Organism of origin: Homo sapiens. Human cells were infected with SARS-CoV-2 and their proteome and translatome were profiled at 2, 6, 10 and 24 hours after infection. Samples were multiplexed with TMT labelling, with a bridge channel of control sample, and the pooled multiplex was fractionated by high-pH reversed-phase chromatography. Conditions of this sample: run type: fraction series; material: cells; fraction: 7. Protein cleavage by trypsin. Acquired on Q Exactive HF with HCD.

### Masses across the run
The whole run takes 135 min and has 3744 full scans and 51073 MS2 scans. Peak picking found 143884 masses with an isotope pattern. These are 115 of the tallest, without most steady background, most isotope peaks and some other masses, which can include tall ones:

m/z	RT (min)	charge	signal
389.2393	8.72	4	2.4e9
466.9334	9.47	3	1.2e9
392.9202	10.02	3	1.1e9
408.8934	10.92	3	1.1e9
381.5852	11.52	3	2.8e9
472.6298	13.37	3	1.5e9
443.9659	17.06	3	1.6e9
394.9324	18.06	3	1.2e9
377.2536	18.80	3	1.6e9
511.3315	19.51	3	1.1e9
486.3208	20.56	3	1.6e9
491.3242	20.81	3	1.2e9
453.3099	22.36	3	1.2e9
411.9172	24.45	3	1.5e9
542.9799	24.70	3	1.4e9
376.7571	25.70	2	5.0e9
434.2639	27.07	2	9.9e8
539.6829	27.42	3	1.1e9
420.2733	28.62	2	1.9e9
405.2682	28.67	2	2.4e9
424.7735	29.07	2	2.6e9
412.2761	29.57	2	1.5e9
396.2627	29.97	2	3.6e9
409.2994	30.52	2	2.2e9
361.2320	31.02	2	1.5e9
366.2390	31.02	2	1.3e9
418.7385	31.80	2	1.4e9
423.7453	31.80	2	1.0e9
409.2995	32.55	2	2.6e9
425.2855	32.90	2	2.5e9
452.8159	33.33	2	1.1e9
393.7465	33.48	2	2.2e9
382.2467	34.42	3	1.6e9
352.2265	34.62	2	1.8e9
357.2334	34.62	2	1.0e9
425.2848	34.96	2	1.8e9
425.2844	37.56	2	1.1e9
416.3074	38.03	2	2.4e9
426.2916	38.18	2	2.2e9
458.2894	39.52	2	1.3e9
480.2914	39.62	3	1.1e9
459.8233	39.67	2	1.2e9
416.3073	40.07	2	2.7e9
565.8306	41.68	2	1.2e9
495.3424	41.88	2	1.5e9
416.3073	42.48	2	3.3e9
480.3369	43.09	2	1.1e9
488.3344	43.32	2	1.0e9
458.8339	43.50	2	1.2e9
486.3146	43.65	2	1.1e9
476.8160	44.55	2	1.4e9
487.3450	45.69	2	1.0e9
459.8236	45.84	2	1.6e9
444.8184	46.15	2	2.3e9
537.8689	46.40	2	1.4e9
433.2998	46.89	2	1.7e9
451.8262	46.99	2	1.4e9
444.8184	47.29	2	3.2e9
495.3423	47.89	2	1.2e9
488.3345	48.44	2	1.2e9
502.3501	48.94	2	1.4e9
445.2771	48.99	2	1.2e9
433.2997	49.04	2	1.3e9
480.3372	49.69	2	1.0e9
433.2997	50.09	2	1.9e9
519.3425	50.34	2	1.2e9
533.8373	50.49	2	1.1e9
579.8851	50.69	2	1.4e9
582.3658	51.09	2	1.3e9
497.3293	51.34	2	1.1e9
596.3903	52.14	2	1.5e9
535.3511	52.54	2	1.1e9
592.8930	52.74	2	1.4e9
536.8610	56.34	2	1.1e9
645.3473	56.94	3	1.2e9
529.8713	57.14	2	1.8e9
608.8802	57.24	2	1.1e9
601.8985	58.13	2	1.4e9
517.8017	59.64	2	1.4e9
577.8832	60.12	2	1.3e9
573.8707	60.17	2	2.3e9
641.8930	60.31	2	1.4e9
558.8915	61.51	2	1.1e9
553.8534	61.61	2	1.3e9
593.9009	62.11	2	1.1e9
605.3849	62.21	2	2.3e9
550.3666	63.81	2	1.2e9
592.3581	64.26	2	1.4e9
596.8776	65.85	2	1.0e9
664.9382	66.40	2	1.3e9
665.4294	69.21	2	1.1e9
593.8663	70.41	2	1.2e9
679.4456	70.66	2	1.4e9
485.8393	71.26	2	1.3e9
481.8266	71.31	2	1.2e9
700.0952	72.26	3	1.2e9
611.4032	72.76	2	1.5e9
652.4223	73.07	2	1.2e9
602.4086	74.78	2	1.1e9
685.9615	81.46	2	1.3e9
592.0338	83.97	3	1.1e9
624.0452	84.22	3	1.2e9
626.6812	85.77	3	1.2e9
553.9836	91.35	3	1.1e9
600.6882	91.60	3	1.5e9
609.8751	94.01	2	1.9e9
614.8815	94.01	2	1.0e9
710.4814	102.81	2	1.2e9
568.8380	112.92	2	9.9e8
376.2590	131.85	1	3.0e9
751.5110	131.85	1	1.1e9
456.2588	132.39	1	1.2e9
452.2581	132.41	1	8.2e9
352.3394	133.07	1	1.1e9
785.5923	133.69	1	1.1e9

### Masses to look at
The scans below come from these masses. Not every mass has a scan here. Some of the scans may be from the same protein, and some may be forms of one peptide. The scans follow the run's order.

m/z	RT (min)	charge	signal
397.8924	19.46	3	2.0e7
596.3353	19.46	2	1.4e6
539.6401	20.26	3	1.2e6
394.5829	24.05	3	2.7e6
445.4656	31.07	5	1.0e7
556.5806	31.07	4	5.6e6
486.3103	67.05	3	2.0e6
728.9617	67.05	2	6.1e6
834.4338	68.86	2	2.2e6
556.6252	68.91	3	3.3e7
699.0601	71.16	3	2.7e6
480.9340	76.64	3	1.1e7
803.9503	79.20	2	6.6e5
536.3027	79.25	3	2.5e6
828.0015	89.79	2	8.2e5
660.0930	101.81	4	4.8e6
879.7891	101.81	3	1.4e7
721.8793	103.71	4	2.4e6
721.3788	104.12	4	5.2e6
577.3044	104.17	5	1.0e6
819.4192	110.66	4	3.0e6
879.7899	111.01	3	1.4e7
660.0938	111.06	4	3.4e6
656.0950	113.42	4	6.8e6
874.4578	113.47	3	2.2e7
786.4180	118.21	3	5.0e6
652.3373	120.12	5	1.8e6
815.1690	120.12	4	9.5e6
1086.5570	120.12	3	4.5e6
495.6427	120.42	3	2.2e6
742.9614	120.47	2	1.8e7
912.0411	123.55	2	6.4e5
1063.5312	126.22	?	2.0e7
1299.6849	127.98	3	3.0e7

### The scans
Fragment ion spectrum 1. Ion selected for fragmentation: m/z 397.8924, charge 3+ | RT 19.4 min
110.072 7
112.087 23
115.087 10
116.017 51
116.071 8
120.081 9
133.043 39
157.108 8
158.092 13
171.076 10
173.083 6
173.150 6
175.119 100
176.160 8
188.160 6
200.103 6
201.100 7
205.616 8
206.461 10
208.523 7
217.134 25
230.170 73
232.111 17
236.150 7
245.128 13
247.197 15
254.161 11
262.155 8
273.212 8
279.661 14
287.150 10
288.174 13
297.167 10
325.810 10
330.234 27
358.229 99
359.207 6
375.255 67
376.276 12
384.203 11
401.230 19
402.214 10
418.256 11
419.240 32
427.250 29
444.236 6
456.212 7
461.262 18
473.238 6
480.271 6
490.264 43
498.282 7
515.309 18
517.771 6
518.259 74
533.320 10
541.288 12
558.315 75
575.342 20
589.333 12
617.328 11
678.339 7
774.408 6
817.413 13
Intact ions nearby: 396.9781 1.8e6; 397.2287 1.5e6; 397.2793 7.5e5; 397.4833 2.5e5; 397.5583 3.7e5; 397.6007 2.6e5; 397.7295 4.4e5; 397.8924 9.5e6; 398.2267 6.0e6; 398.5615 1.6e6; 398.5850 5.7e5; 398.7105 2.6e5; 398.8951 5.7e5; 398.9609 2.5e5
Candidates: {"[+229.1629]-QC[+57.0215]VPFRR": 0.95}
Annotated peaks:
m/z 175.119: y1
m/z 575.342: y4
m/z 288.174: y4++
m/z 358.229: b1
m/z 518.259: b2
m/z 617.328: b3
m/z 157.108: y1-H2O
m/z 158.092: y1-NH3
m/z 461.262: y3-NH3
m/z 558.315: y4-NH3
m/z 279.661: y4-NH3++
m/z 817.413: y6-NH3
m/z 330.234: a1
m/z 490.264: a2
m/z 589.333: a3
m/z 217.134: int(PF-CO)
m/z 245.128: int(PF)
m/z 401.230: int(PFR)
m/z 112.087: imm. R-NH3
m/z 120.081: imm. F
m/z 133.043: imm. C(cam)
m/z 230.170: intact tag

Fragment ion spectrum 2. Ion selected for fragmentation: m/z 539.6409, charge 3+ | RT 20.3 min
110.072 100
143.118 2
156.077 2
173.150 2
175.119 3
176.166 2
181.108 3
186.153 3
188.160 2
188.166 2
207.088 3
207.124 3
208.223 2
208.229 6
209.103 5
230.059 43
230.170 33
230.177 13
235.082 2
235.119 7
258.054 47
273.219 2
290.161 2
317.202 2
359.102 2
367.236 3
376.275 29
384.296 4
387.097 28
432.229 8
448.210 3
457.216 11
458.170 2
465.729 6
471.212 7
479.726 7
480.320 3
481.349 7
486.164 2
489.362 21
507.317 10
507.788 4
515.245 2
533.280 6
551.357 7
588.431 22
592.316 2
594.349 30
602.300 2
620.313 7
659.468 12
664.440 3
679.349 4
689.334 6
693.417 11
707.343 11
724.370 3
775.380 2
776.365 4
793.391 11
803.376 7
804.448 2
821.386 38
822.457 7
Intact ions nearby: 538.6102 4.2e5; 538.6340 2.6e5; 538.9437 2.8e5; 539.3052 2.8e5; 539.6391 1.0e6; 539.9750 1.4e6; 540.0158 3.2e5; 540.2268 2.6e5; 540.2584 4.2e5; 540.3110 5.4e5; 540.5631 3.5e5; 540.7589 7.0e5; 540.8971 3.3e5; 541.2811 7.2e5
Candidates: {"[+229.1629]-SDTSSNHAVLK[+229.1629]": 0.99}
Annotated peaks:
m/z 376.275: y1
m/z 489.362: y2
m/z 588.431: y3
m/z 659.468: y4
m/z 317.202: b1
m/z 432.229: b2
m/z 533.280: b3
m/z 620.313: b4
m/z 707.343: b5
m/z 821.386: b6
m/z 479.726: b7++
m/z 515.245: b8++
m/z 602.300: b4-H2O
m/z 689.334: b5-H2O
m/z 803.376: b6-H2O
m/z 471.212: b7-NH3++
m/z 592.316: a4
m/z 679.349: a5
m/z 793.391: a6
m/z 181.108: int(HA-CO)
m/z 209.103: int(HA)
m/z 110.072: imm. H
m/z 230.170: intact tag

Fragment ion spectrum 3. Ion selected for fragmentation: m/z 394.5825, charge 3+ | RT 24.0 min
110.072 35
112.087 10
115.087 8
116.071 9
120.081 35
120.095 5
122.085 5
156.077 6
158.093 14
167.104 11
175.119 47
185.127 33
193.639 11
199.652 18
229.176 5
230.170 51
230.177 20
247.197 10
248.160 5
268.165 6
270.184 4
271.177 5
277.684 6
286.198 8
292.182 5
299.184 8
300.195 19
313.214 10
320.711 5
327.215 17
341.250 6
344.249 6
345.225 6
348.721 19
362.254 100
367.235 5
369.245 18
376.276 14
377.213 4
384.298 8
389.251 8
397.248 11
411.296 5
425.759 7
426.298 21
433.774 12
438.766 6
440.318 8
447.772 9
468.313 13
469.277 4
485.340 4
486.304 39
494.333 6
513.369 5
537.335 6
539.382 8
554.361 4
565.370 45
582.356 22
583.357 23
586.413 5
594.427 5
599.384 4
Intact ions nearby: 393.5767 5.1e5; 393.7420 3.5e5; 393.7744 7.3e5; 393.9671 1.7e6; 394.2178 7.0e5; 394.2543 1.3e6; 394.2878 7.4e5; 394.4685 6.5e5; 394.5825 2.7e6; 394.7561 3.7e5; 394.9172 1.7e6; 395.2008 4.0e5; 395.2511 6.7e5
Candidates: {"[+229.1629]-RVNPPTLR": 0.99}
Annotated peaks:
m/z 175.119: y1
m/z 389.251: y3
m/z 486.304: y4
m/z 583.357: y5
m/z 292.182: y5++
m/z 193.639: b1++
m/z 485.340: b2
m/z 599.384: b3
m/z 300.195: b3++
m/z 348.721: b4++
m/z 397.248: b5++
m/z 447.772: b6++
m/z 158.093: y1-NH3
m/z 271.177: y2-NH3
m/z 469.277: y4-NH3
m/z 468.313: b2-NH3
m/z 582.356: b3-NH3
m/z 438.766: b6-H2O++
m/z 112.087: imm. R-NH3
m/z 230.170: intact tag

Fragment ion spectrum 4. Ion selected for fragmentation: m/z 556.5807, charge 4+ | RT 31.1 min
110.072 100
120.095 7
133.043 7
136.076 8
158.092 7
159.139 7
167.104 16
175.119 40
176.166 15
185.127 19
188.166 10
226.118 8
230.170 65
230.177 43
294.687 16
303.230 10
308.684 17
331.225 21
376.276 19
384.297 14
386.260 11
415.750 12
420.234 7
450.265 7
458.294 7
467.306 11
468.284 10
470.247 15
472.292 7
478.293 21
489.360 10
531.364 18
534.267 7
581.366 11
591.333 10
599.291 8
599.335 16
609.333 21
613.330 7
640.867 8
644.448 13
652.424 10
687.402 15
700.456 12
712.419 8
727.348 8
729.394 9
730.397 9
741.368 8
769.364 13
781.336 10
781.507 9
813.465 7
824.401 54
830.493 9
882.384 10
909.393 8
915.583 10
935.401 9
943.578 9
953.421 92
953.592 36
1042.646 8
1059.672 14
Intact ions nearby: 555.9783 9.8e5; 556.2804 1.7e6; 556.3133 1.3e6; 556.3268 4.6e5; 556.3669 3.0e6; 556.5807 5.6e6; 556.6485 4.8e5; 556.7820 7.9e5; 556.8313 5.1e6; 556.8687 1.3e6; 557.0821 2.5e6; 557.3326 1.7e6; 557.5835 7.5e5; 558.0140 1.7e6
Candidates: {"[+229.1629]-RTEITIVK[+229.1629]PQESAHR": 0.99}
Annotated peaks:
m/z 175.119: y1
m/z 470.247: y4
m/z 599.291: y5
m/z 727.348: y6
m/z 824.401: y7
m/z 591.333: y8++
m/z 640.867: y9++
m/z 308.684: b3++
m/z 830.493: b5
m/z 415.750: b5++
m/z 943.578: b6
m/z 472.292: b6++
m/z 1042.646: b7
m/z 700.456: b8++
m/z 467.306: b8+++
m/z 158.092: y1-NH3
m/z 599.335: b3-NH3
m/z 712.419: b4-NH3
m/z 813.465: b5-NH3
m/z 915.583: a6
m/z 110.072: imm. H
m/z 230.170: intact tag

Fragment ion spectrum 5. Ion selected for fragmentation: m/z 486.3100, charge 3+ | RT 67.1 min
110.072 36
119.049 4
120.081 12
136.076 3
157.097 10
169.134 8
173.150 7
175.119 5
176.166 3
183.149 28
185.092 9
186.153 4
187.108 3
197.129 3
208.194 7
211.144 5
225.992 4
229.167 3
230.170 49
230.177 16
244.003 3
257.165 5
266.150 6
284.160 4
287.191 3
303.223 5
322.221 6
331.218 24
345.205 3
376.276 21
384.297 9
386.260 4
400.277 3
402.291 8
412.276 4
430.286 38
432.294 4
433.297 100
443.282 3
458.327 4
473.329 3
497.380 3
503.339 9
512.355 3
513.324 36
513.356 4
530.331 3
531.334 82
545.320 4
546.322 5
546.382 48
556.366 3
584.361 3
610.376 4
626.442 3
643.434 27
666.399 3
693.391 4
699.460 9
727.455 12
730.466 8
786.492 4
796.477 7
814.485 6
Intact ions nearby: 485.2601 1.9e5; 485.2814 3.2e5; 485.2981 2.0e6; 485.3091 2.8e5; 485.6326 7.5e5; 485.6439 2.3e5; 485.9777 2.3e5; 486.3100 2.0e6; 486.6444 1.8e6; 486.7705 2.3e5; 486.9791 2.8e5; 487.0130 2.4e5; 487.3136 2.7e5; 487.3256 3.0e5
Candidates: {"[+229.1629]-TVTPVSPLGK[+229.1629]": 0.99}
Annotated peaks:
m/z 376.276: y1
m/z 433.297: y2
m/z 546.382: y3
m/z 643.434: y4
m/z 322.221: y4++
m/z 730.466: y5
m/z 331.218: b1
m/z 430.286: b2
m/z 531.334: b3
m/z 727.455: b5
m/z 814.485: b6
m/z 412.276: b2-H2O
m/z 513.324: b3-H2O
m/z 610.376: b4-H2O
m/z 796.477: b6-H2O
m/z 303.223: a1
m/z 402.291: a2
m/z 503.339: a3
m/z 699.460: a5
m/z 786.492: a6
m/z 157.097: int(SP-CO)
m/z 169.134: int(PV-CO)
m/z 183.149: int(PL-CO)
m/z 185.092: int(SP)
m/z 187.108: int(VS)
m/z 197.129: int(PV)
m/z 211.144: int(PL)
m/z 266.150: int(PVS-H2O)
m/z 284.160: int(PVS)
m/z 230.170: intact tag

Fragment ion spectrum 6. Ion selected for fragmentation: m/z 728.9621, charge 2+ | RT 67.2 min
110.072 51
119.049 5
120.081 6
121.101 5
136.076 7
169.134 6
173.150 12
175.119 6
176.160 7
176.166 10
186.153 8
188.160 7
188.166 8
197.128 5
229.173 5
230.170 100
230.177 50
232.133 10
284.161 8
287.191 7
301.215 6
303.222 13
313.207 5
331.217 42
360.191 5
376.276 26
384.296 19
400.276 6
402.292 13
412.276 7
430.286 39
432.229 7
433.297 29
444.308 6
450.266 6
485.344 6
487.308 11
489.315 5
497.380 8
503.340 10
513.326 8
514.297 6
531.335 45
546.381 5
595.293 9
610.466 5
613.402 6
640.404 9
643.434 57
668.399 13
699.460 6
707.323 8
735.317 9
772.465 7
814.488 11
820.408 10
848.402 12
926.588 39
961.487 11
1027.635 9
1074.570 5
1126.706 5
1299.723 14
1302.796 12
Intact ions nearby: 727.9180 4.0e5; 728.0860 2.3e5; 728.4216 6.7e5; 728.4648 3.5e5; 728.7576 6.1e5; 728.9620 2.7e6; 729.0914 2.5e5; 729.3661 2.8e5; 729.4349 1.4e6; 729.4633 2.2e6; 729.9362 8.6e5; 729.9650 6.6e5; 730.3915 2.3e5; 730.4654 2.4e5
Same neutral mass as scan 5, at another charge and at about the same time. Shared peaks include scan 5's b1, b2, b3, b6, y1, y2, y3 and y4.
Candidates: {"[+229.1629]-TVTPVSPLGK[+229.1629]": 0.99}
Annotated peaks:
m/z 376.276: y1
m/z 433.297: y2
m/z 546.381: y3
m/z 643.434: y4
m/z 926.588: y7
m/z 1027.635: y8
m/z 1126.706: y9
m/z 331.217: b1
m/z 430.286: b2
m/z 531.335: b3
m/z 814.488: b6
m/z 412.276: b2-H2O
m/z 513.326: b3-H2O
m/z 303.222: a1
m/z 402.292: a2
m/z 503.340: a3
m/z 284.161: int(PVS)
m/z 230.170: intact tag

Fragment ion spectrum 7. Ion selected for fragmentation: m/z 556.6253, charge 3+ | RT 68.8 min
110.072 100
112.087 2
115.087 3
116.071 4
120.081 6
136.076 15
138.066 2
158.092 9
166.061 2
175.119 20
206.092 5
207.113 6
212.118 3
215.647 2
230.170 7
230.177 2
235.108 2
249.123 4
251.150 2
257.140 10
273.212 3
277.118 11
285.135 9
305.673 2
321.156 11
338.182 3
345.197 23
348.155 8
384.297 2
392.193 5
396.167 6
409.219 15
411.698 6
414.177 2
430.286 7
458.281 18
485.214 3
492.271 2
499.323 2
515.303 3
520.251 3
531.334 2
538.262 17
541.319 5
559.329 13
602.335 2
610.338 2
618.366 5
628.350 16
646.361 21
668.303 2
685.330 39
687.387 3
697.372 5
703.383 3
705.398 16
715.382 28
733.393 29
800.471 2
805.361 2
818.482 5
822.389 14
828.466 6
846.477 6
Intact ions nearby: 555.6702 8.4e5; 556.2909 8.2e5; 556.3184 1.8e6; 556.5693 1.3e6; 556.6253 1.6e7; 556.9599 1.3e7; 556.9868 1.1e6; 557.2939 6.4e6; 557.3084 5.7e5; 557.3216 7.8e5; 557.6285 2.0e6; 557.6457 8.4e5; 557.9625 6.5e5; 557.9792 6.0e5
Candidates: {"[+229.1629]-DITSSIHFEAYR": 0.99}
Annotated peaks:
m/z 175.119: y1
m/z 338.182: y2
m/z 409.219: y3
m/z 538.262: y4
m/z 685.330: y5
m/z 822.389: y6
m/z 411.698: y6++
m/z 345.197: b1
m/z 458.281: b2
m/z 559.329: b3
m/z 646.361: b4
m/z 733.393: b5
m/z 846.477: b6
m/z 492.271: b7++
m/z 158.092: y1-NH3
m/z 321.156: y2-NH3
m/z 392.193: y3-NH3
m/z 520.251: y4-H2O
m/z 668.303: y5-NH3
m/z 805.361: y6-NH3
m/z 541.319: b3-H2O
m/z 628.350: b4-H2O
m/z 715.382: b5-H2O
m/z 828.466: b6-H2O
m/z 430.286: a2
m/z 531.334: a3
m/z 618.366: a4
m/z 705.398: a5
m/z 818.482: a6
m/z 207.113: int(AY-CO)
m/z 235.108: int(AY)
m/z 249.123: int(FE-CO)
m/z 251.150: int(IH)
m/z 257.140: int(HF-CO)
m/z 277.118: int(FE)
m/z 285.135: int(HF)
m/z 348.155: int(FEA)
m/z 396.167: int(HFE-H2O)
m/z 414.177: int(HFE)
m/z 485.214: int(HFEA)
m/z 110.072: imm. H
m/z 112.087: imm. R-NH3
m/z 120.081: imm. F
m/z 136.076: imm. Y
m/z 230.170: intact tag

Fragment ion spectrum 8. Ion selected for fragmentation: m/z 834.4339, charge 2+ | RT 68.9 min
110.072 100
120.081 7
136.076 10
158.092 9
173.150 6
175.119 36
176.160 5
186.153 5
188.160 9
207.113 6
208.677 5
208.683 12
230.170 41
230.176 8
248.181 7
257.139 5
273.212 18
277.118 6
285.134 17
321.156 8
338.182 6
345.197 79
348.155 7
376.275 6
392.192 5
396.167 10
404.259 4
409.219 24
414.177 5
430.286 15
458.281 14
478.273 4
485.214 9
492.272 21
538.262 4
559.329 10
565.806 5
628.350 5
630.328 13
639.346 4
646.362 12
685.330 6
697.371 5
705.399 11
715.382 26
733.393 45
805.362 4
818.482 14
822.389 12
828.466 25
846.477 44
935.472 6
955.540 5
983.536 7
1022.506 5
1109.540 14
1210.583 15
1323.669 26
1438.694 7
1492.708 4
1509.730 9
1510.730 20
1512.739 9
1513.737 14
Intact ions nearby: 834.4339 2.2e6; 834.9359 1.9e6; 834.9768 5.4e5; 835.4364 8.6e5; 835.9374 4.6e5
The same neutral mass as scan 7, at another charge and at about the same time. Shared peaks include that scan's b6, b7++, y1, y2, y3, y4, y5 and y6.
Candidates: {"[+229.1629]-DITSSIHFEAYR": 0.99}
Annotated peaks:
m/z 175.119: y1
m/z 338.182: y2
m/z 409.219: y3
m/z 538.262: y4
m/z 685.330: y5
m/z 822.389: y6
m/z 935.472: y7
m/z 1022.506: y8
m/z 1109.540: y9
m/z 1210.583: y10
m/z 1323.669: y11
m/z 345.197: b1
m/z 458.281: b2
m/z 559.329: b3
m/z 646.362: b4
m/z 733.393: b5
m/z 846.477: b6
m/z 983.536: b7
m/z 492.272: b7++
m/z 565.806: b8++
m/z 630.328: b9++
m/z 158.092: y1-NH3
m/z 321.156: y2-NH3
m/z 392.192: y3-NH3
m/z 805.362: y6-NH3
m/z 628.350: b4-H2O
m/z 715.382: b5-H2O
m/z 828.466: b6-H2O
m/z 430.286: a2
m/z 705.399: a5
m/z 818.482: a6
m/z 955.540: a7
m/z 257.139: int(HF-CO)
m/z 277.118: int(FE)
m/z 285.134: int(HF)
m/z 348.155: int(FEA)
m/z 396.167: int(HFE-H2O)
m/z 414.177: int(HFE)
m/z 485.214: int(HFEA)
m/z 110.072: imm. H
m/z 120.081: imm. F
m/z 136.076: imm. Y
m/z 230.170: intact tag

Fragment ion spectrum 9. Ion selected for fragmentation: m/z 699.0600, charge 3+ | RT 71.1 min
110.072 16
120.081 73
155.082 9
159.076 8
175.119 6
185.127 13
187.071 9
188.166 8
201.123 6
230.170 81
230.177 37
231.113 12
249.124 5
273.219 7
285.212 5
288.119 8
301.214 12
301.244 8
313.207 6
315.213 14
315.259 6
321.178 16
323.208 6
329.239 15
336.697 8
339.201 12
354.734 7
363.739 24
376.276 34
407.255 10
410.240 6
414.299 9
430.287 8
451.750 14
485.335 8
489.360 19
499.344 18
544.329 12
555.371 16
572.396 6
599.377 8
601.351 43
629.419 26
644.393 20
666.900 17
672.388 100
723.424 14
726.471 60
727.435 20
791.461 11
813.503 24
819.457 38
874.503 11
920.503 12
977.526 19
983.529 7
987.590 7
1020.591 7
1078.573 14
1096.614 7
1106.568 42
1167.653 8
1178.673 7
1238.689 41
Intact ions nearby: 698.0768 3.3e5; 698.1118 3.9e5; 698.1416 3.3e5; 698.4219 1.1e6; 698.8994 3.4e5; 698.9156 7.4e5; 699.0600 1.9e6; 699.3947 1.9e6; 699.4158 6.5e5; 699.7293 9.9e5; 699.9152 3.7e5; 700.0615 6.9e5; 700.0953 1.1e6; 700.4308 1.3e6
Candidates: no peptide assigned

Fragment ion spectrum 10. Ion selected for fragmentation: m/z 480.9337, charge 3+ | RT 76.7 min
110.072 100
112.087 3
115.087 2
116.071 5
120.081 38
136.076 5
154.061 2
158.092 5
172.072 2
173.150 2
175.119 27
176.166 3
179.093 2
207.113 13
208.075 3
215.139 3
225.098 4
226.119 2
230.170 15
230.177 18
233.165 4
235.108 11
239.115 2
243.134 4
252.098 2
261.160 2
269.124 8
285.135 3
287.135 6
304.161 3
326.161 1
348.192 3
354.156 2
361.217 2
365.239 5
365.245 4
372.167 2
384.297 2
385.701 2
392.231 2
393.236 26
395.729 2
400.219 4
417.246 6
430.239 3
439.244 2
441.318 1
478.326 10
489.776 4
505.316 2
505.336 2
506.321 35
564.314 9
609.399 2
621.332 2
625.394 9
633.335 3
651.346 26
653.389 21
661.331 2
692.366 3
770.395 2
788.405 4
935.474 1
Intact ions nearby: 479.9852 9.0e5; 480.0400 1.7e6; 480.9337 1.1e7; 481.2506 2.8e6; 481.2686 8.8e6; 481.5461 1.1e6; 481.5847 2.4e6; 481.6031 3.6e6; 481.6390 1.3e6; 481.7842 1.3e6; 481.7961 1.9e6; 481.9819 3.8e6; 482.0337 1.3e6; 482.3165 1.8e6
Candidates: {"[+229.1629]-YIFHSFIER": 0.99}
Annotated peaks:
m/z 175.119: y1
m/z 304.161: y2
m/z 417.246: y3
m/z 564.314: y4
m/z 651.346: y5
m/z 788.405: y6
m/z 935.474: y7
m/z 393.236: b1
m/z 506.321: b2
m/z 653.389: b3
m/z 395.729: b4++
m/z 439.244: b5++
m/z 158.092: y1-NH3
m/z 287.135: y2-NH3
m/z 400.219: y3-NH3
m/z 633.335: y5-H2O
m/z 770.395: y6-H2O
m/z 385.701: y6-H2O++
m/z 430.239: b5-H2O++
m/z 365.239: a1
m/z 478.326: a2
m/z 625.394: a3
m/z 207.113: int(SF-CO)
m/z 215.139: int(IE-CO)
m/z 225.098: int(HS)
m/z 233.165: int(IF-CO)
m/z 235.108: int(SF)
m/z 243.134: int(IE)
m/z 261.160: int(IF)
m/z 285.135: int(FH)
m/z 348.192: int(SFI)
m/z 354.156: int(FHS-H2O)
m/z 372.167: int(FHS)
m/z 110.072: imm. H
m/z 112.087: imm. R-NH3
m/z 120.081: imm. F
m/z 136.076: imm. Y
m/z 230.170: intact tag

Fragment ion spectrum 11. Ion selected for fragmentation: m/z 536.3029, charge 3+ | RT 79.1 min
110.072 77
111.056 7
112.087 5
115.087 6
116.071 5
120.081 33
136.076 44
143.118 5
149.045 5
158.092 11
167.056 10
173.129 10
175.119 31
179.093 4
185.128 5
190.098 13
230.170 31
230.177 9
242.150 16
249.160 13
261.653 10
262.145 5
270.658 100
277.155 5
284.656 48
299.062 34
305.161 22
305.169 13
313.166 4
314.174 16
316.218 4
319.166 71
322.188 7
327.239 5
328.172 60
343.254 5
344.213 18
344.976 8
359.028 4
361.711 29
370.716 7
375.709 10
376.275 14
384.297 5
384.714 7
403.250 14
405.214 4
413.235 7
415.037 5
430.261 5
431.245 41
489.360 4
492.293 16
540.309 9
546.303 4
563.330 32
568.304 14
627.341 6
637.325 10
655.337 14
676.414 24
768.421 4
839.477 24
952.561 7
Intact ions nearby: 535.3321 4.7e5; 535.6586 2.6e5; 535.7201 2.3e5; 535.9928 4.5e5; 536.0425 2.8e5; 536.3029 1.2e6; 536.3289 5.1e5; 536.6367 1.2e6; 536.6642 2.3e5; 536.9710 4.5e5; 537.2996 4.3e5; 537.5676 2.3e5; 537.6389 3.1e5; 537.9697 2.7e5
Candidates: {"[+229.1629]-NSHSLYLAGIFR": 0.99}
Annotated peaks:
m/z 175.119: y1
m/z 322.188: y2
m/z 492.293: y4
m/z 563.330: y5
m/z 676.414: y6
m/z 839.477: y7
m/z 952.561: y8
m/z 344.213: b1
m/z 431.245: b2
m/z 568.304: b3
m/z 284.656: b3++
m/z 655.337: b4
m/z 328.172: b4++
m/z 768.421: b5
m/z 384.714: b5++
m/z 158.092: y1-NH3
m/z 305.161: y2-NH3
m/z 546.303: y5-NH3
m/z 413.235: b2-H2O
m/z 637.325: b4-H2O
m/z 319.166: b4-H2O++
m/z 375.709: b5-H2O++
m/z 316.218: a1
m/z 403.250: a2
m/z 540.309: a3
m/z 627.341: a4
m/z 185.128: int(LA)
m/z 242.150: int(LAG)
m/z 249.160: int(LY-CO)
m/z 277.155: int(LY)
m/z 405.214: int(YLAG)
m/z 110.072: imm. H
m/z 112.087: imm. R-NH3
m/z 120.081: imm. F
m/z 136.076: imm. Y
m/z 230.170: intact tag

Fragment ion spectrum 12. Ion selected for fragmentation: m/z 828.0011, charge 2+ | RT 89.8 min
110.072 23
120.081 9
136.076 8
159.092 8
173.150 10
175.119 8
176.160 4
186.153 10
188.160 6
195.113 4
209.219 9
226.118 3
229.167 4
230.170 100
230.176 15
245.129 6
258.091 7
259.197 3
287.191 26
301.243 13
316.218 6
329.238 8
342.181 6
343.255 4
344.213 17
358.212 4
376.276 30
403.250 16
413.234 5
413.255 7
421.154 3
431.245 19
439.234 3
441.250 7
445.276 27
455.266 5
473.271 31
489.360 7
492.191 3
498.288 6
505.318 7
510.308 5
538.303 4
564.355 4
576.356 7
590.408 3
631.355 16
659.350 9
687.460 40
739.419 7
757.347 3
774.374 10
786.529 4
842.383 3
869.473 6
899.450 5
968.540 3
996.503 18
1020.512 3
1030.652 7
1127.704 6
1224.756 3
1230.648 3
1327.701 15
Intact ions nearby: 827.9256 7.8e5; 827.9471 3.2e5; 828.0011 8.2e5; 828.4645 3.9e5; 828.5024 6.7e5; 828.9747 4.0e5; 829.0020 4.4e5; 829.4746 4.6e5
Candidates: {"[+229.1629]-NSPPPFVPTLK[+229.1629]": 0.99}
Annotated peaks:
m/z 376.276: y1
m/z 489.360: y2
m/z 590.408: y3
m/z 687.460: y4
m/z 786.529: y5
m/z 1030.652: y7
m/z 1127.704: y8
m/z 564.355: y8++
m/z 1224.756: y9
m/z 344.213: b1
m/z 431.245: b2
m/z 869.473: b6
m/z 968.540: b7
m/z 413.234: b2-H2O
m/z 316.218: a1
m/z 403.250: a2
m/z 342.181: int(PPF)
m/z 439.234: int(PPPF)
m/z 441.250: int(PPFV)
m/z 538.303: int(PPPFV)
m/z 120.081: imm. F
m/z 230.170: intact tag

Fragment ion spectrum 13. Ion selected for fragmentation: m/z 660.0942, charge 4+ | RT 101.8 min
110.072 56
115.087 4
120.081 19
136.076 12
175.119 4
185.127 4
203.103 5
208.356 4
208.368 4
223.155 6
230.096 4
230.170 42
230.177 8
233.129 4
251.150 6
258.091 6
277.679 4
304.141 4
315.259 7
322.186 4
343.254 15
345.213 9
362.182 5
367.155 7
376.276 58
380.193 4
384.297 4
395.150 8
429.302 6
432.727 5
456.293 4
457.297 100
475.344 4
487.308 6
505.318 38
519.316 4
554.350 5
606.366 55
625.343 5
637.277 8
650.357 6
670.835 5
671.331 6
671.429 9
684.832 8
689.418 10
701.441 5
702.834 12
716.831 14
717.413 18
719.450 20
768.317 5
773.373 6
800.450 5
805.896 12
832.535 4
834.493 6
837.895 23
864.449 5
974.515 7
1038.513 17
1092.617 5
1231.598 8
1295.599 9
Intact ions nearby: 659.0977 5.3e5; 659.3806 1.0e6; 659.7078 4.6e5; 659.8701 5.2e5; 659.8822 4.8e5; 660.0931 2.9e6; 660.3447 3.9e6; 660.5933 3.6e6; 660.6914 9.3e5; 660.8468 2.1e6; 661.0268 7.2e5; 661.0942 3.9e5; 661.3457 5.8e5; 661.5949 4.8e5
Candidates: {"[+229.1629]-INPYM[+15.9949]SSPC[+57.0215]HIEMILTEK[+229.1629]": 0.99}
Annotated peaks:
m/z 376.276: y1
m/z 505.318: y2
m/z 606.366: y3
m/z 719.450: y4
m/z 832.535: y5
m/z 1092.617: y7
m/z 343.254: b1
m/z 457.297: b2
m/z 554.350: b3
m/z 717.413: b4
m/z 864.449: b5
m/z 1038.513: b7
m/z 1295.599: b9
m/z 716.831: b10++
m/z 773.373: b11++
m/z 837.895: b12++
m/z 487.308: y2-H2O
m/z 701.441: y4-H2O
m/z 800.450: b5-CH4SO
m/z 974.515: b7-CH4SO
m/z 1231.598: b9-CH4SO
m/z 315.259: a1
m/z 429.302: a2
m/z 689.418: a4
m/z 223.155: int(HI-CO)
m/z 230.096: int(PC[+57.0215]-CO)
m/z 251.150: int(HI)
m/z 258.091: int(PC[+57.0215])
m/z 362.182: int(HIE-H2O)
m/z 380.193: int(HIE)
m/z 395.150: int(PC[+57.0215]H)
m/z 637.277: int(PC[+57.0215]HIE)
m/z 768.317: int(PC[+57.0215]HIEM)
m/z 110.072: imm. H
m/z 136.076: imm. Y
m/z 230.170: intact tag

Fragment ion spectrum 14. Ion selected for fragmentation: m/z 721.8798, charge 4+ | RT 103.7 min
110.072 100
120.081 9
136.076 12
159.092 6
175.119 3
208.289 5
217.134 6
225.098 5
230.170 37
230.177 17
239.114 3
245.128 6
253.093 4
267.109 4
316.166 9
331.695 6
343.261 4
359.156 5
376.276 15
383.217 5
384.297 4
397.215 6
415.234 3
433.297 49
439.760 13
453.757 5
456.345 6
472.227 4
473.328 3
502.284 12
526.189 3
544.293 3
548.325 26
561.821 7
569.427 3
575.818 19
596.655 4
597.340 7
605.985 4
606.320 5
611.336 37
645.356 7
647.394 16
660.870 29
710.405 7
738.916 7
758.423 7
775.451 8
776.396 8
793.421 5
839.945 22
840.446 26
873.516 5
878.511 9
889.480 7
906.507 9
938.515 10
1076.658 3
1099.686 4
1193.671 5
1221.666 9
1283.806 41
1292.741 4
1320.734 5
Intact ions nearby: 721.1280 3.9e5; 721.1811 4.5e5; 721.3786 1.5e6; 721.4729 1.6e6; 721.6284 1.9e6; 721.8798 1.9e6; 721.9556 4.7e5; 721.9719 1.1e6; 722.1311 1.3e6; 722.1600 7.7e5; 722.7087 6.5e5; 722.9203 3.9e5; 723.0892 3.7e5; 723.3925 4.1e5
Candidates: {"[+229.1629]-FREMIPFAVVGSDHEYQVN[+0.9840]GK[+229.1629] with an M+2 precursor": 0.90}
Annotated peaks:
m/z 376.276: y1
m/z 433.297: y2
m/z 548.325: y3
m/z 647.394: y4
m/z 775.451: y5
m/z 938.515: y6
m/z 331.695: b3++
m/z 793.421: b4
m/z 397.215: b4++
m/z 906.507: b5
m/z 453.757: b5++
m/z 502.284: b6++
m/z 575.818: b7++
m/z 1221.666: b8
m/z 611.336: b8++
m/z 1320.734: b9
m/z 660.870: b9++
m/z 710.405: b10++
m/z 738.916: b11++
m/z 839.945: b13++
m/z 605.985: b14+++
m/z 758.423: y5-NH3
m/z 645.356: b3-NH3
m/z 776.396: b4-NH3
m/z 889.480: b5-NH3
m/z 878.511: a5
m/z 1193.671: a8
m/z 1292.741: a9
m/z 217.134: int(PF-CO)
m/z 225.098: int(DH-CO)
m/z 239.114: int(HE-CO)
m/z 245.128: int(PF)
m/z 253.093: int(DH)
m/z 267.109: int(HE)
m/z 316.166: int(PFA)
m/z 359.156: int(VGSD)
m/z 415.234: int(PFAV)
m/z 110.072: imm. H
m/z 120.081: imm. F
m/z 136.076: imm. Y
m/z 230.170: intact tag
m/z 606.320: b14+++ 13C
m/z 840.446: b13++ 13C

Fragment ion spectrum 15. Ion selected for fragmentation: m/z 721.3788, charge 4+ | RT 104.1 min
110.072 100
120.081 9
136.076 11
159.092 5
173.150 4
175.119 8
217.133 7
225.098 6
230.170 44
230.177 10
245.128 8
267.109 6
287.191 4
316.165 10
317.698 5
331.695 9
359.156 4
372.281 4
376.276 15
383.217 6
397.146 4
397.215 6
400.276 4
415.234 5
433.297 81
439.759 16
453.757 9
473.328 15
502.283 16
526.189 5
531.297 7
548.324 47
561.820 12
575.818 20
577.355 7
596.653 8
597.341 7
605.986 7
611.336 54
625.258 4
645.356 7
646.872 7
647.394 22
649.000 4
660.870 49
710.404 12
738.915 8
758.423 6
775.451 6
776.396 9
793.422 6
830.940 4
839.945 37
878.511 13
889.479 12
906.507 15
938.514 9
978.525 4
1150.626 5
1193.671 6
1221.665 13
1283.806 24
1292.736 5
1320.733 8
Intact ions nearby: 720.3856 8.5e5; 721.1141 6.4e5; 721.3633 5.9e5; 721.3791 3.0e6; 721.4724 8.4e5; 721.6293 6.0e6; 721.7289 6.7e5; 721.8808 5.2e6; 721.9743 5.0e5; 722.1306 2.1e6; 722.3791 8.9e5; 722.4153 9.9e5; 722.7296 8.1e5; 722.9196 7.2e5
Candidates: {"[+229.1629]-FREMIPFAVVGSDHEYQVN[+0.9840]GK[+229.1629]": 0.99}
Annotated peaks:
m/z 376.276: y1
m/z 433.297: y2
m/z 548.324: y3
m/z 647.394: y4
m/z 775.451: y5
m/z 938.514: y6
m/z 331.695: b3++
m/z 793.422: b4
m/z 397.215: b4++
m/z 906.507: b5
m/z 453.757: b5++
m/z 502.283: b6++
m/z 1150.626: b7
m/z 575.818: b7++
m/z 1221.665: b8
m/z 611.336: b8++
m/z 1320.733: b9
m/z 660.870: b9++
m/z 710.404: b10++
m/z 738.915: b11++
m/z 839.945: b13++
m/z 605.986: b14+++
m/z 649.000: b15+++
m/z 531.297: y3-NH3
m/z 758.423: y5-NH3
m/z 645.356: b3-NH3
m/z 776.396: b4-NH3
m/z 889.479: b5-NH3
m/z 830.940: b13-H2O++
m/z 878.511: a5
m/z 1193.671: a8
m/z 1292.736: a9
m/z 217.133: int(PF-CO)
m/z 245.128: int(PF)
m/z 267.109: int(HE)
m/z 316.165: int(PFA)
m/z 359.156: int(VGSD)
m/z 397.146: int(GSDH)
m/z 415.234: int(PFAV)
m/z 110.072: imm. H
m/z 120.081: imm. F
m/z 136.076: imm. Y
m/z 230.170: intact tag

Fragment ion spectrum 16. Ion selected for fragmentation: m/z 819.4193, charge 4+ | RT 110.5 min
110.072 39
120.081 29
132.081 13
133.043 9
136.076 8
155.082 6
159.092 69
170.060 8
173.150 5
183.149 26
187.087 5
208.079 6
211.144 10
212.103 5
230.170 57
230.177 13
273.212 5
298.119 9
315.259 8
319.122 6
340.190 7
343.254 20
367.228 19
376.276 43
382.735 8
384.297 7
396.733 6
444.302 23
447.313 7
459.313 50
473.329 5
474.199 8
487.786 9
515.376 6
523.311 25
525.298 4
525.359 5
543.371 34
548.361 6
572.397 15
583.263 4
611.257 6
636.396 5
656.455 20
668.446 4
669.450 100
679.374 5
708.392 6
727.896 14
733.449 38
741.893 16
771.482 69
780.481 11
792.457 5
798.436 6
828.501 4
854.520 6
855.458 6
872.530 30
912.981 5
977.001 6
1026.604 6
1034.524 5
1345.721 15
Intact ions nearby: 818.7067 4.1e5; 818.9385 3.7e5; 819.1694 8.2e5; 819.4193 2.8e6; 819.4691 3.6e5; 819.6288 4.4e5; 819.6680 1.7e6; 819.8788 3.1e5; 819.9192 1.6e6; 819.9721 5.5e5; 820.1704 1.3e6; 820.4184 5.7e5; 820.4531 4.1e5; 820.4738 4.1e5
Candidates: {"[+229.1629]-LTVIDTPGFGDHINNENC[+57.0215]WQPIM[+15.9949]K[+229.1629] with an M+1 precursor": 0.98}
Annotated peaks:
m/z 376.276: y1
m/z 523.311: y2
m/z 636.396: y3
m/z 733.449: y4
m/z 367.228: y4++
m/z 343.254: b1
m/z 444.302: b2
m/z 543.371: b3
m/z 656.455: b4
m/z 771.482: b5
m/z 872.530: b6
m/z 1026.604: b8
m/z 1345.721: b11
m/z 741.893: b12++
m/z 798.436: b13++
m/z 855.458: b14++
m/z 977.001: b16++
m/z 459.313: y2-CH4SO
m/z 572.397: y3-CH4SO
m/z 669.450: y4-CH4SO
m/z 525.359: b3-H2O
m/z 854.520: b6-H2O
m/z 315.259: a1
m/z 515.376: a3
m/z 155.082: int(PG)
m/z 183.149: int(PI-CO)
m/z 211.144: int(PI)
m/z 474.199: int(PGFGD)
m/z 611.257: int(PGFGDH)
m/z 110.072: imm. H
m/z 120.081: imm. F
m/z 133.043: imm. C(cam)
m/z 159.092: imm. W
m/z 230.170: intact tag

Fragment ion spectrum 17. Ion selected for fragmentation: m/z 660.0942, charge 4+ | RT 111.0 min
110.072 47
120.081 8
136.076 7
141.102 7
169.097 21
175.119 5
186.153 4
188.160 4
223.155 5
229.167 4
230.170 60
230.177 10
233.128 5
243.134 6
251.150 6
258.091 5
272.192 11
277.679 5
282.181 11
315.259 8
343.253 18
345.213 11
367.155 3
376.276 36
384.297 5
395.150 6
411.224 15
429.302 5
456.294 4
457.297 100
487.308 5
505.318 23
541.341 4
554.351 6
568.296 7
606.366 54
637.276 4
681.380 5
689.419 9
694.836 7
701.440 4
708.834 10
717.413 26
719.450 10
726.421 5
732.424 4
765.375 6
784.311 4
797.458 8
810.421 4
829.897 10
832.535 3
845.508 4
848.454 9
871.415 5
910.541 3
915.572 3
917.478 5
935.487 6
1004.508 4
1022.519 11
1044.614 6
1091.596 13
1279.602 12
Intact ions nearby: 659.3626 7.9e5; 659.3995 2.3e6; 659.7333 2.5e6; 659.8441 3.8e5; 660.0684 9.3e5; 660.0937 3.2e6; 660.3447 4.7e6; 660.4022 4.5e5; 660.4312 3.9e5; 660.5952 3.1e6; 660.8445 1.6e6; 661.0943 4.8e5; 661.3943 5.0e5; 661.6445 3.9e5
The same precursor as scan 13, but 9 min later. A modification may sit on another residue here, which would move the fragments between the two sites. Shared peaks include that scan's b2, b3, b4, y1, y2, y3, y4 and y5.
Candidates: {"[+229.1629]-INPYMSSPC[+57.0215]HIEM[+15.9949]ILTEK[+229.1629]": 0.99}
Annotated peaks:
m/z 376.276: y1
m/z 505.318: y2
m/z 606.366: y3
m/z 719.450: y4
m/z 832.535: y5
m/z 568.296: y12+++
m/z 343.253: b1
m/z 457.297: b2
m/z 554.351: b3
m/z 717.413: b4
m/z 848.454: b5
m/z 935.487: b6
m/z 1022.519: b7
m/z 1279.602: b9
m/z 708.834: b10++
m/z 765.375: b11++
m/z 829.897: b12++
m/z 487.308: y2-H2O
m/z 701.440: y4-H2O
m/z 915.572: y6-CH4SO
m/z 1044.614: y7-CH4SO
m/z 1091.596: y7-NH3
m/z 917.478: b6-H2O
m/z 1004.508: b7-H2O
m/z 315.259: a1
m/z 429.302: a2
m/z 689.419: a4
m/z 223.155: int(HI-CO)
m/z 243.134: int(IE)
m/z 251.150: int(HI)
m/z 258.091: int(PC[+57.0215])
m/z 395.150: int(PC[+57.0215]H)
m/z 637.276: int(PC[+57.0215]HIE)
m/z 784.311: int(PC[+57.0215]HIEM[+15.9949])
m/z 110.072: imm. H
m/z 136.076: imm. Y
m/z 230.170: intact tag

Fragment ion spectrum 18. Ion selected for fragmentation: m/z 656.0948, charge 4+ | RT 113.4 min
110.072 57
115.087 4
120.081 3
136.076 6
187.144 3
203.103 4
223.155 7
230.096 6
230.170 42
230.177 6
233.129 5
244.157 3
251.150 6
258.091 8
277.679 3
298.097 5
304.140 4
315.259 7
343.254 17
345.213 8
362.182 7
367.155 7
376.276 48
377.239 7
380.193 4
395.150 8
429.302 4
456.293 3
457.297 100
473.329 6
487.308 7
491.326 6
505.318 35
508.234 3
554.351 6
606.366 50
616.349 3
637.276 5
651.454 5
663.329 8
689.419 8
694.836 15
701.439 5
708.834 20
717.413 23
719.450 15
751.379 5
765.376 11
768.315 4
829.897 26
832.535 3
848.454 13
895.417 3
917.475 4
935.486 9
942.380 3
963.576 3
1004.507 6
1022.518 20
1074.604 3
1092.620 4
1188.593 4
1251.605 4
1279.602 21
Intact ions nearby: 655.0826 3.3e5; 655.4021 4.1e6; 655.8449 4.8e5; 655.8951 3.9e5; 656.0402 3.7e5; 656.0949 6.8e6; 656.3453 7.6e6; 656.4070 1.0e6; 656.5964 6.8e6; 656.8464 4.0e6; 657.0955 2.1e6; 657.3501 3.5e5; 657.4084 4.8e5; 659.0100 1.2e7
Compared with scan 13, the neutral mass is about 16.00 Da lighter. Recurring here: that scan's b3, b4, y1, y2, y3, y4, y5 and y7. Moved by the same mass, divided by the ion's charge: scan 13's b5 to 848.454, b7 to 1022.518, b9 to 1279.602, b10++ to 708.834, b11++ to 765.376.
Candidates: {"[+229.1629]-INPYMSSPC[+57.0215]HIEMILTEK[+229.1629]": 0.99}
Annotated peaks:
m/z 376.276: y1
m/z 505.318: y2
m/z 606.366: y3
m/z 719.450: y4
m/z 832.535: y5
m/z 963.576: y6
m/z 1092.620: y7
m/z 343.254: b1
m/z 457.297: b2
m/z 554.351: b3
m/z 717.413: b4
m/z 848.454: b5
m/z 935.486: b6
m/z 1022.518: b7
m/z 1279.602: b9
m/z 708.834: b10++
m/z 765.376: b11++
m/z 829.897: b12++
m/z 895.417: b13++
m/z 487.308: y2-H2O
m/z 244.157: y2-H2O++
m/z 701.439: y4-H2O
m/z 1074.604: y7-H2O
m/z 917.475: b6-H2O
m/z 1004.507: b7-H2O
m/z 315.259: a1
m/z 429.302: a2
m/z 689.419: a4
m/z 1251.605: a9
m/z 223.155: int(HI-CO)
m/z 230.096: int(PC[+57.0215]-CO)
m/z 251.150: int(HI)
m/z 258.091: int(PC[+57.0215])
m/z 298.097: int(C[+57.0215]H)
m/z 362.182: int(HIE-H2O)
m/z 380.193: int(HIE)
m/z 395.150: int(PC[+57.0215]H)
m/z 508.234: int(PC[+57.0215]HI)
m/z 637.276: int(PC[+57.0215]HIE)
m/z 768.315: int(PC[+57.0215]HIEM)
m/z 110.072: imm. H
m/z 136.076: imm. Y
m/z 230.170: intact tag

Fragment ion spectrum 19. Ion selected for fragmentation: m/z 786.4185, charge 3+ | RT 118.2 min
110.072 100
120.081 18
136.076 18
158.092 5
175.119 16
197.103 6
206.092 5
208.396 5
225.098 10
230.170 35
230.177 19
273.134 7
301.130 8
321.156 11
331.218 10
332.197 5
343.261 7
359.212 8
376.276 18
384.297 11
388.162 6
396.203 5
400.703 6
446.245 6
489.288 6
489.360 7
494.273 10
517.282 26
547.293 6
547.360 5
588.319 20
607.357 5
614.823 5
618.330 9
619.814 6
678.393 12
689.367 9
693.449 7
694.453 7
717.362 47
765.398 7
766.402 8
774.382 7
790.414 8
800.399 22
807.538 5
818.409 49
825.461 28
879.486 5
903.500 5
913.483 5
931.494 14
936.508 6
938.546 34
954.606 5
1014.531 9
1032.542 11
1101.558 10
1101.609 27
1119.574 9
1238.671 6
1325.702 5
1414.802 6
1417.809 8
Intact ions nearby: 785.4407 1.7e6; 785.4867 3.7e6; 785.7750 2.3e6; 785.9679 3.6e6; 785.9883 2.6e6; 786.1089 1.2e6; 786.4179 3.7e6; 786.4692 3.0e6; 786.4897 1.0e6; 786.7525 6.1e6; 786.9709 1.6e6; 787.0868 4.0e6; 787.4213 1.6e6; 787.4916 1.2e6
Candidates: {"[+229.1629]-TGEAETITSHYLFALGVYR": 0.99}
Annotated peaks:
m/z 175.119: y1
m/z 494.273: y4
m/z 607.357: y5
m/z 678.393: y6
m/z 825.461: y7
m/z 938.546: y8
m/z 1101.609: y9
m/z 1238.671: y10
m/z 1325.702: y11
m/z 331.218: b1
m/z 517.282: b3
m/z 588.319: b4
m/z 717.362: b5
m/z 818.409: b6
m/z 931.494: b7
m/z 1032.542: b8
m/z 1119.574: b9
m/z 158.092: y1-NH3
m/z 321.156: y2-NH3
m/z 800.399: b6-H2O
m/z 913.483: b7-H2O
m/z 1014.531: b8-H2O
m/z 1101.558: b9-H2O
m/z 619.814: b10-H2O++
m/z 489.288: a3
m/z 689.367: a5
m/z 790.414: a6
m/z 903.500: a7
m/z 197.103: int(SH-CO)
m/z 225.098: int(SH)
m/z 273.134: int(HY-CO)
m/z 301.130: int(HY)
m/z 332.197: int(LFA)
m/z 388.162: int(SHY)
m/z 110.072: imm. H
m/z 120.081: imm. F
m/z 136.076: imm. Y
m/z 230.170: intact tag
Another precursor seems to contribute: [+229.1629]-ESTAFLGFLK[+229.1629] (2+), giving y1 376.276, b2 446.245, y2 489.360, b3 547.293, b4 618.330, y4 693.449, b5 765.398

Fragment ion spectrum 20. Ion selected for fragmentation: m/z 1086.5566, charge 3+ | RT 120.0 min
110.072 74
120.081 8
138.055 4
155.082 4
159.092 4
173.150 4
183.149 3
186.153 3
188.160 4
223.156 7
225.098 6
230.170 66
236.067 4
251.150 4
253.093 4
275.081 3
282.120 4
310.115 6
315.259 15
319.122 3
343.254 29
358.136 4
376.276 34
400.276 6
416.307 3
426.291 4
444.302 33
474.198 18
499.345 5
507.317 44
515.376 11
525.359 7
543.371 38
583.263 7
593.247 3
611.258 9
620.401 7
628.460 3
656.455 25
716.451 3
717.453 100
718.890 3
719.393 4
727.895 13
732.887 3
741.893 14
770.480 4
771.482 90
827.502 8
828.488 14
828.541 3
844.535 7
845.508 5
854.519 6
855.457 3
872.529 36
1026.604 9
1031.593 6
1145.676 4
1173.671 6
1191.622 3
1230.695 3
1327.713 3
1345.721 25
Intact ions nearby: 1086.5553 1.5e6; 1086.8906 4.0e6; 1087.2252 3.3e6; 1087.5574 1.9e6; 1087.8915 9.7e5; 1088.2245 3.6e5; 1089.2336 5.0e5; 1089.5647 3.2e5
Candidates: {"[+229.1629]-LTVIDTPGFGDHINNENC[+57.0215]WQPIMK[+229.1629]": 0.99}
Annotated peaks:
m/z 376.276: y1
m/z 507.317: y2
m/z 620.401: y3
m/z 717.453: y4
m/z 845.508: y5
m/z 1031.593: y6
m/z 1191.622: y7
m/z 343.254: b1
m/z 444.302: b2
m/z 543.371: b3
m/z 656.455: b4
m/z 771.482: b5
m/z 872.529: b6
m/z 1026.604: b8
m/z 1173.671: b9
m/z 1230.695: b10
m/z 1345.721: b11
m/z 741.893: b12++
m/z 855.457: b14++
m/z 828.488: y5-NH3
m/z 426.291: b2-H2O
m/z 525.359: b3-H2O
m/z 854.519: b6-H2O
m/z 1327.713: b11-H2O
m/z 732.887: b12-H2O++
m/z 315.259: a1
m/z 416.307: a2
m/z 515.376: a3
m/z 628.460: a4
m/z 844.535: a6
m/z 1145.676: a9
m/z 155.082: int(PG)
m/z 223.156: int(HI-CO)
m/z 225.098: int(DH-CO)
m/z 251.150: int(HI)
m/z 253.093: int(DH)
m/z 275.081: int(NC[+57.0215])
m/z 310.115: int(GDH)
m/z 358.136: int(NNE)
m/z 474.198: int(PGFGD)
m/z 611.258: int(PGFGDH)
m/z 110.072: imm. H
m/z 120.081: imm. F
m/z 159.092: imm. W
m/z 230.170: intact tag

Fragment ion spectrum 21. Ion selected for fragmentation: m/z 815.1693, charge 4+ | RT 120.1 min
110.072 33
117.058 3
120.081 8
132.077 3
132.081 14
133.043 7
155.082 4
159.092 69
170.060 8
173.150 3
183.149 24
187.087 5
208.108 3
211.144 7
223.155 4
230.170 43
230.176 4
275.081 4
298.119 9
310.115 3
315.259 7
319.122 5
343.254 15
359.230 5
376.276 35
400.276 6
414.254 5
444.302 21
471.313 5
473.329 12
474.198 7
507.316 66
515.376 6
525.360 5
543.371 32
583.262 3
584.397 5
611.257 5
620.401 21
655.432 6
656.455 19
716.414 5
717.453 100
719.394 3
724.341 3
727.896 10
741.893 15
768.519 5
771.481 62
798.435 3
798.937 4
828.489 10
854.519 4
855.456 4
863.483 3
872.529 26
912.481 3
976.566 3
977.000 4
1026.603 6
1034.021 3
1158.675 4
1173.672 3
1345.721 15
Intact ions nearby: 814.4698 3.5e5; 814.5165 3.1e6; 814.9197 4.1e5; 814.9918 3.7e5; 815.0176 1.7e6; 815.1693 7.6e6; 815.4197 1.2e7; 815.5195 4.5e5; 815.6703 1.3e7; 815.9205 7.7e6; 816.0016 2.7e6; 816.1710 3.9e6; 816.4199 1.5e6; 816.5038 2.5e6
The same neutral mass as scan 20, in a different charge state and at about the same time. Shared peaks include scan 20's b9, b11, b12++, b14++, y1, y2, y3 and y4.
Candidates: {"[+229.1629]-LTVIDTPGFGDHINNENC[+57.0215]WQPIMK[+229.1629]": 0.99}
Annotated peaks:
m/z 376.276: y1
m/z 507.316: y2
m/z 620.401: y3
m/z 717.453: y4
m/z 359.230: y4++
m/z 343.254: b1
m/z 444.302: b2
m/z 543.371: b3
m/z 656.455: b4
m/z 771.481: b5
m/z 872.529: b6
m/z 1026.603: b8
m/z 1173.672: b9
m/z 1345.721: b11
m/z 741.893: b12++
m/z 798.435: b13++
m/z 855.456: b14++
m/z 912.481: b15++
m/z 977.000: b16++
m/z 1034.021: b17++
m/z 828.489: y5-NH3
m/z 525.360: b3-H2O
m/z 854.519: b6-H2O
m/z 315.259: a1
m/z 515.376: a3
m/z 155.082: int(PG)
m/z 183.149: int(PI-CO)
m/z 211.144: int(PI)
m/z 275.081: int(NC[+57.0215])
m/z 310.115: int(GDH)
m/z 474.198: int(PGFGD)
m/z 611.257: int(PGFGDH)
m/z 110.072: imm. H
m/z 120.081: imm. F
m/z 133.043: imm. C(cam)
m/z 159.092: imm. W
m/z 230.170: intact tag
m/z 798.937: b13++ 13C

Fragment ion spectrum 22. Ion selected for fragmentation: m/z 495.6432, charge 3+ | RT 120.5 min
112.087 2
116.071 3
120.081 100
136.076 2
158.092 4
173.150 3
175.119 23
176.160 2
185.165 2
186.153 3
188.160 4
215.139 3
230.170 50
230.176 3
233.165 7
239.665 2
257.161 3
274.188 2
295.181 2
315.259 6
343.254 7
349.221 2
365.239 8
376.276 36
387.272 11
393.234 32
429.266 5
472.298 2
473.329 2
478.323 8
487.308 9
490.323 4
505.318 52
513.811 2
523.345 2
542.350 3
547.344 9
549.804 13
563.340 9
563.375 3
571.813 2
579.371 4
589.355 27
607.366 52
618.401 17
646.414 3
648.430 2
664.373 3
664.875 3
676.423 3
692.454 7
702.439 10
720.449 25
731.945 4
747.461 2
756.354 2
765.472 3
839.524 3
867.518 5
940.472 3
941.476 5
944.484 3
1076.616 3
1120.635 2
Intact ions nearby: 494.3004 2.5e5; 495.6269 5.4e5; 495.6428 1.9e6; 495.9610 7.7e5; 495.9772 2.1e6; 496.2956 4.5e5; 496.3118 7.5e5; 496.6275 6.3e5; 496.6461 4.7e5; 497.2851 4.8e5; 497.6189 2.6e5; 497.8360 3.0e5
Candidates: {"[+229.1629]-YITLFIEK[+229.1629]": 0.99}
Annotated peaks:
m/z 376.276: y1
m/z 505.318: y2
m/z 618.401: y3
m/z 765.472: y4
m/z 393.234: b1
m/z 607.366: b3
m/z 720.449: b4
m/z 867.518: b5
m/z 487.308: y2-H2O
m/z 747.461: y4-H2O
m/z 589.355: b3-H2O
m/z 702.439: b4-H2O
m/z 365.239: a1
m/z 478.323: a2
m/z 579.371: a3
m/z 692.454: a4
m/z 839.524: a5
m/z 215.139: int(IT)
m/z 120.081: imm. F
m/z 136.076: imm. Y
m/z 230.170: intact tag

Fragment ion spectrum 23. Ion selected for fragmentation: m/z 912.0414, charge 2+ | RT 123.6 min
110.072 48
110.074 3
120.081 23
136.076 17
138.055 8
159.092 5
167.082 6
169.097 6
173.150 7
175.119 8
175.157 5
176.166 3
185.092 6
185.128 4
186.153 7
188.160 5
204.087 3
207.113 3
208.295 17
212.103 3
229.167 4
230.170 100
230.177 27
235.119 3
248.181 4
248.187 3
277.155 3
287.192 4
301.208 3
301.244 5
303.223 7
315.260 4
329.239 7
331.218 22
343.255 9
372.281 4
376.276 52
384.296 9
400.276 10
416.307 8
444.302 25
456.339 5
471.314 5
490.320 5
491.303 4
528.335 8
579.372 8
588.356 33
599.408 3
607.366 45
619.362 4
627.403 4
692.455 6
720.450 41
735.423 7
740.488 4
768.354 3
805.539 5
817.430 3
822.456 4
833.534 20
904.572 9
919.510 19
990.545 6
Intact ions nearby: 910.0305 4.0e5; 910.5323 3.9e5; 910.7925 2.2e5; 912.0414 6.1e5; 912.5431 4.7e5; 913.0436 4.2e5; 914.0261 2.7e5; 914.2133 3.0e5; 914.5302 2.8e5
Candidates: {"[+229.1629]-TLYLLAPSFPDK[+229.1629]": 0.99}
Annotated peaks:
m/z 376.276: y1
m/z 491.303: y2
m/z 588.356: y3
m/z 735.423: y4
m/z 822.456: y5
m/z 919.510: y6
m/z 990.545: y7
m/z 331.218: b1
m/z 444.302: b2
m/z 607.366: b3
m/z 720.450: b4
m/z 833.534: b5
m/z 904.572: b6
m/z 303.223: a1
m/z 416.307: a2
m/z 579.372: a3
m/z 692.455: a4
m/z 805.539: a5
m/z 167.082: int(PS-H2O)
m/z 169.097: int(AP)
m/z 185.092: int(PS)
m/z 185.128: int(LA)
m/z 277.155: int(LY)
m/z 120.081: imm. F
m/z 136.076: imm. Y
m/z 230.170: intact tag

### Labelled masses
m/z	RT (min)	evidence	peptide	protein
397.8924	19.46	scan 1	[+229.1629]-QC[+57.0215]VPFRR	RPL17
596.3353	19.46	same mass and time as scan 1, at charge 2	[+229.1629]-QC[+57.0215]VPFRR	RPL17
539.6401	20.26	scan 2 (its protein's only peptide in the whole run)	[+229.1629]-SDTSSNHAVLK[+229.1629]	C1QTNF3 (rests on one peptide)
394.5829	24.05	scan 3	[+229.1629]-RVNPPTLR	INF2
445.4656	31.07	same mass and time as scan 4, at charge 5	[+229.1629]-RTEITIVK[+229.1629]PQESAHR	SEPTIN9
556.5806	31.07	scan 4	[+229.1629]-RTEITIVK[+229.1629]PQESAHR	SEPTIN9
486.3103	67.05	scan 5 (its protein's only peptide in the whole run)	[+229.1629]-TVTPVSPLGK[+229.1629]	ULBP2 (or a close relative) (rests on one peptide)
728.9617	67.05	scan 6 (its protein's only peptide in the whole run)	[+229.1629]-TVTPVSPLGK[+229.1629]	ULBP2 (or a close relative) (rests on one peptide)
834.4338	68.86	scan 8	[+229.1629]-DITSSIHFEAYR	SEPTIN9
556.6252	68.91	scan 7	[+229.1629]-DITSSIHFEAYR	SEPTIN9
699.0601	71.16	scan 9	unknown	-
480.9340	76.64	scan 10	[+229.1629]-YIFHSFIER	ITIH4 of Bos taurus, a contaminant
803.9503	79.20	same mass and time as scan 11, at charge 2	[+229.1629]-NSHSLYLAGIFR	COPG2
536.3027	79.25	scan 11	[+229.1629]-NSHSLYLAGIFR	COPG2
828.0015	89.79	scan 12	[+229.1629]-NSPPPFVPTLK[+229.1629]	CIT
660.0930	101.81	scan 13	[+229.1629]-INPYM[+15.9949]SSPC[+57.0215]HIEMILTEK[+229.1629]	RPL17
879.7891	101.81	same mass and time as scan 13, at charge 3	[+229.1629]-INPYM[+15.9949]SSPC[+57.0215]HIEMILTEK[+229.1629]	RPL17
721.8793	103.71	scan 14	[+229.1629]-FREMIPFAVVGSDHEYQVN[+0.9840]GK[+229.1629] with an M+2 precursor	SEPTIN9
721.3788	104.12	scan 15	[+229.1629]-FREMIPFAVVGSDHEYQVN[+0.9840]GK[+229.1629]	SEPTIN9
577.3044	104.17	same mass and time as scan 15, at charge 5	[+229.1629]-FREMIPFAVVGSDHEYQVN[+0.9840]GK[+229.1629]	SEPTIN9
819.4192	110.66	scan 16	[+229.1629]-LTVIDTPGFGDHINNENC[+57.0215]WQPIM[+15.9949]K[+229.1629] with an M+1 precursor	SEPTIN9
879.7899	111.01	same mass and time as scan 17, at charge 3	[+229.1629]-INPYMSSPC[+57.0215]HIEM[+15.9949]ILTEK[+229.1629]	RPL17
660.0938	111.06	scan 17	[+229.1629]-INPYMSSPC[+57.0215]HIEM[+15.9949]ILTEK[+229.1629]	RPL17
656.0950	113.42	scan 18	[+229.1629]-INPYMSSPC[+57.0215]HIEMILTEK[+229.1629]	RPL17
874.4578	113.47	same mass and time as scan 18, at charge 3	[+229.1629]-INPYMSSPC[+57.0215]HIEMILTEK[+229.1629]	RPL17
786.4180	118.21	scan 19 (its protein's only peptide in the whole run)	[+229.1629]-TGEAETITSHYLFALGVYR	KDELR1 (rests on one peptide)
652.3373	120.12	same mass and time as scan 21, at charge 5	[+229.1629]-LTVIDTPGFGDHINNENC[+57.0215]WQPIMK[+229.1629]	SEPTIN9
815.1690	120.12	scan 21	[+229.1629]-LTVIDTPGFGDHINNENC[+57.0215]WQPIMK[+229.1629]	SEPTIN9
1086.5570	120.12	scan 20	[+229.1629]-LTVIDTPGFGDHINNENC[+57.0215]WQPIMK[+229.1629]	SEPTIN9
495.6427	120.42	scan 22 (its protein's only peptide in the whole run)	[+229.1629]-YITLFIEK[+229.1629]	STAMBP (rests on one peptide)
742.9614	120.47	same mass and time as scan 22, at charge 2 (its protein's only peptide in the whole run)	[+229.1629]-YITLFIEK[+229.1629]	STAMBP (rests on one peptide)
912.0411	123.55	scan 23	[+229.1629]-TLYLLAPSFPDK[+229.1629]	CIT
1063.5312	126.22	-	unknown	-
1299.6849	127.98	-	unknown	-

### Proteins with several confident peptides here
- Scans 1, 13, 17 and 18: 2 peptides of Large ribosomal subunit protein uL22 (RPL17, P18621). These scans cover residues 56-62 and 136-153 of its 184 residues.
- Scans 4, 7, 8, 14, 15, 16, 20 and 21: 4 peptides of Septin-9 (SEPTIN9, Q9UHD8). These scans cover residues 149-163, 358-381, 491-511 and 550-561 of its 586 residues.
- Scans 12 and 23: 2 peptides of Citron Rho-interacting kinase (CIT, O14578). These scans cover residues 370-380 and 1540-1551 of its 2027 residues.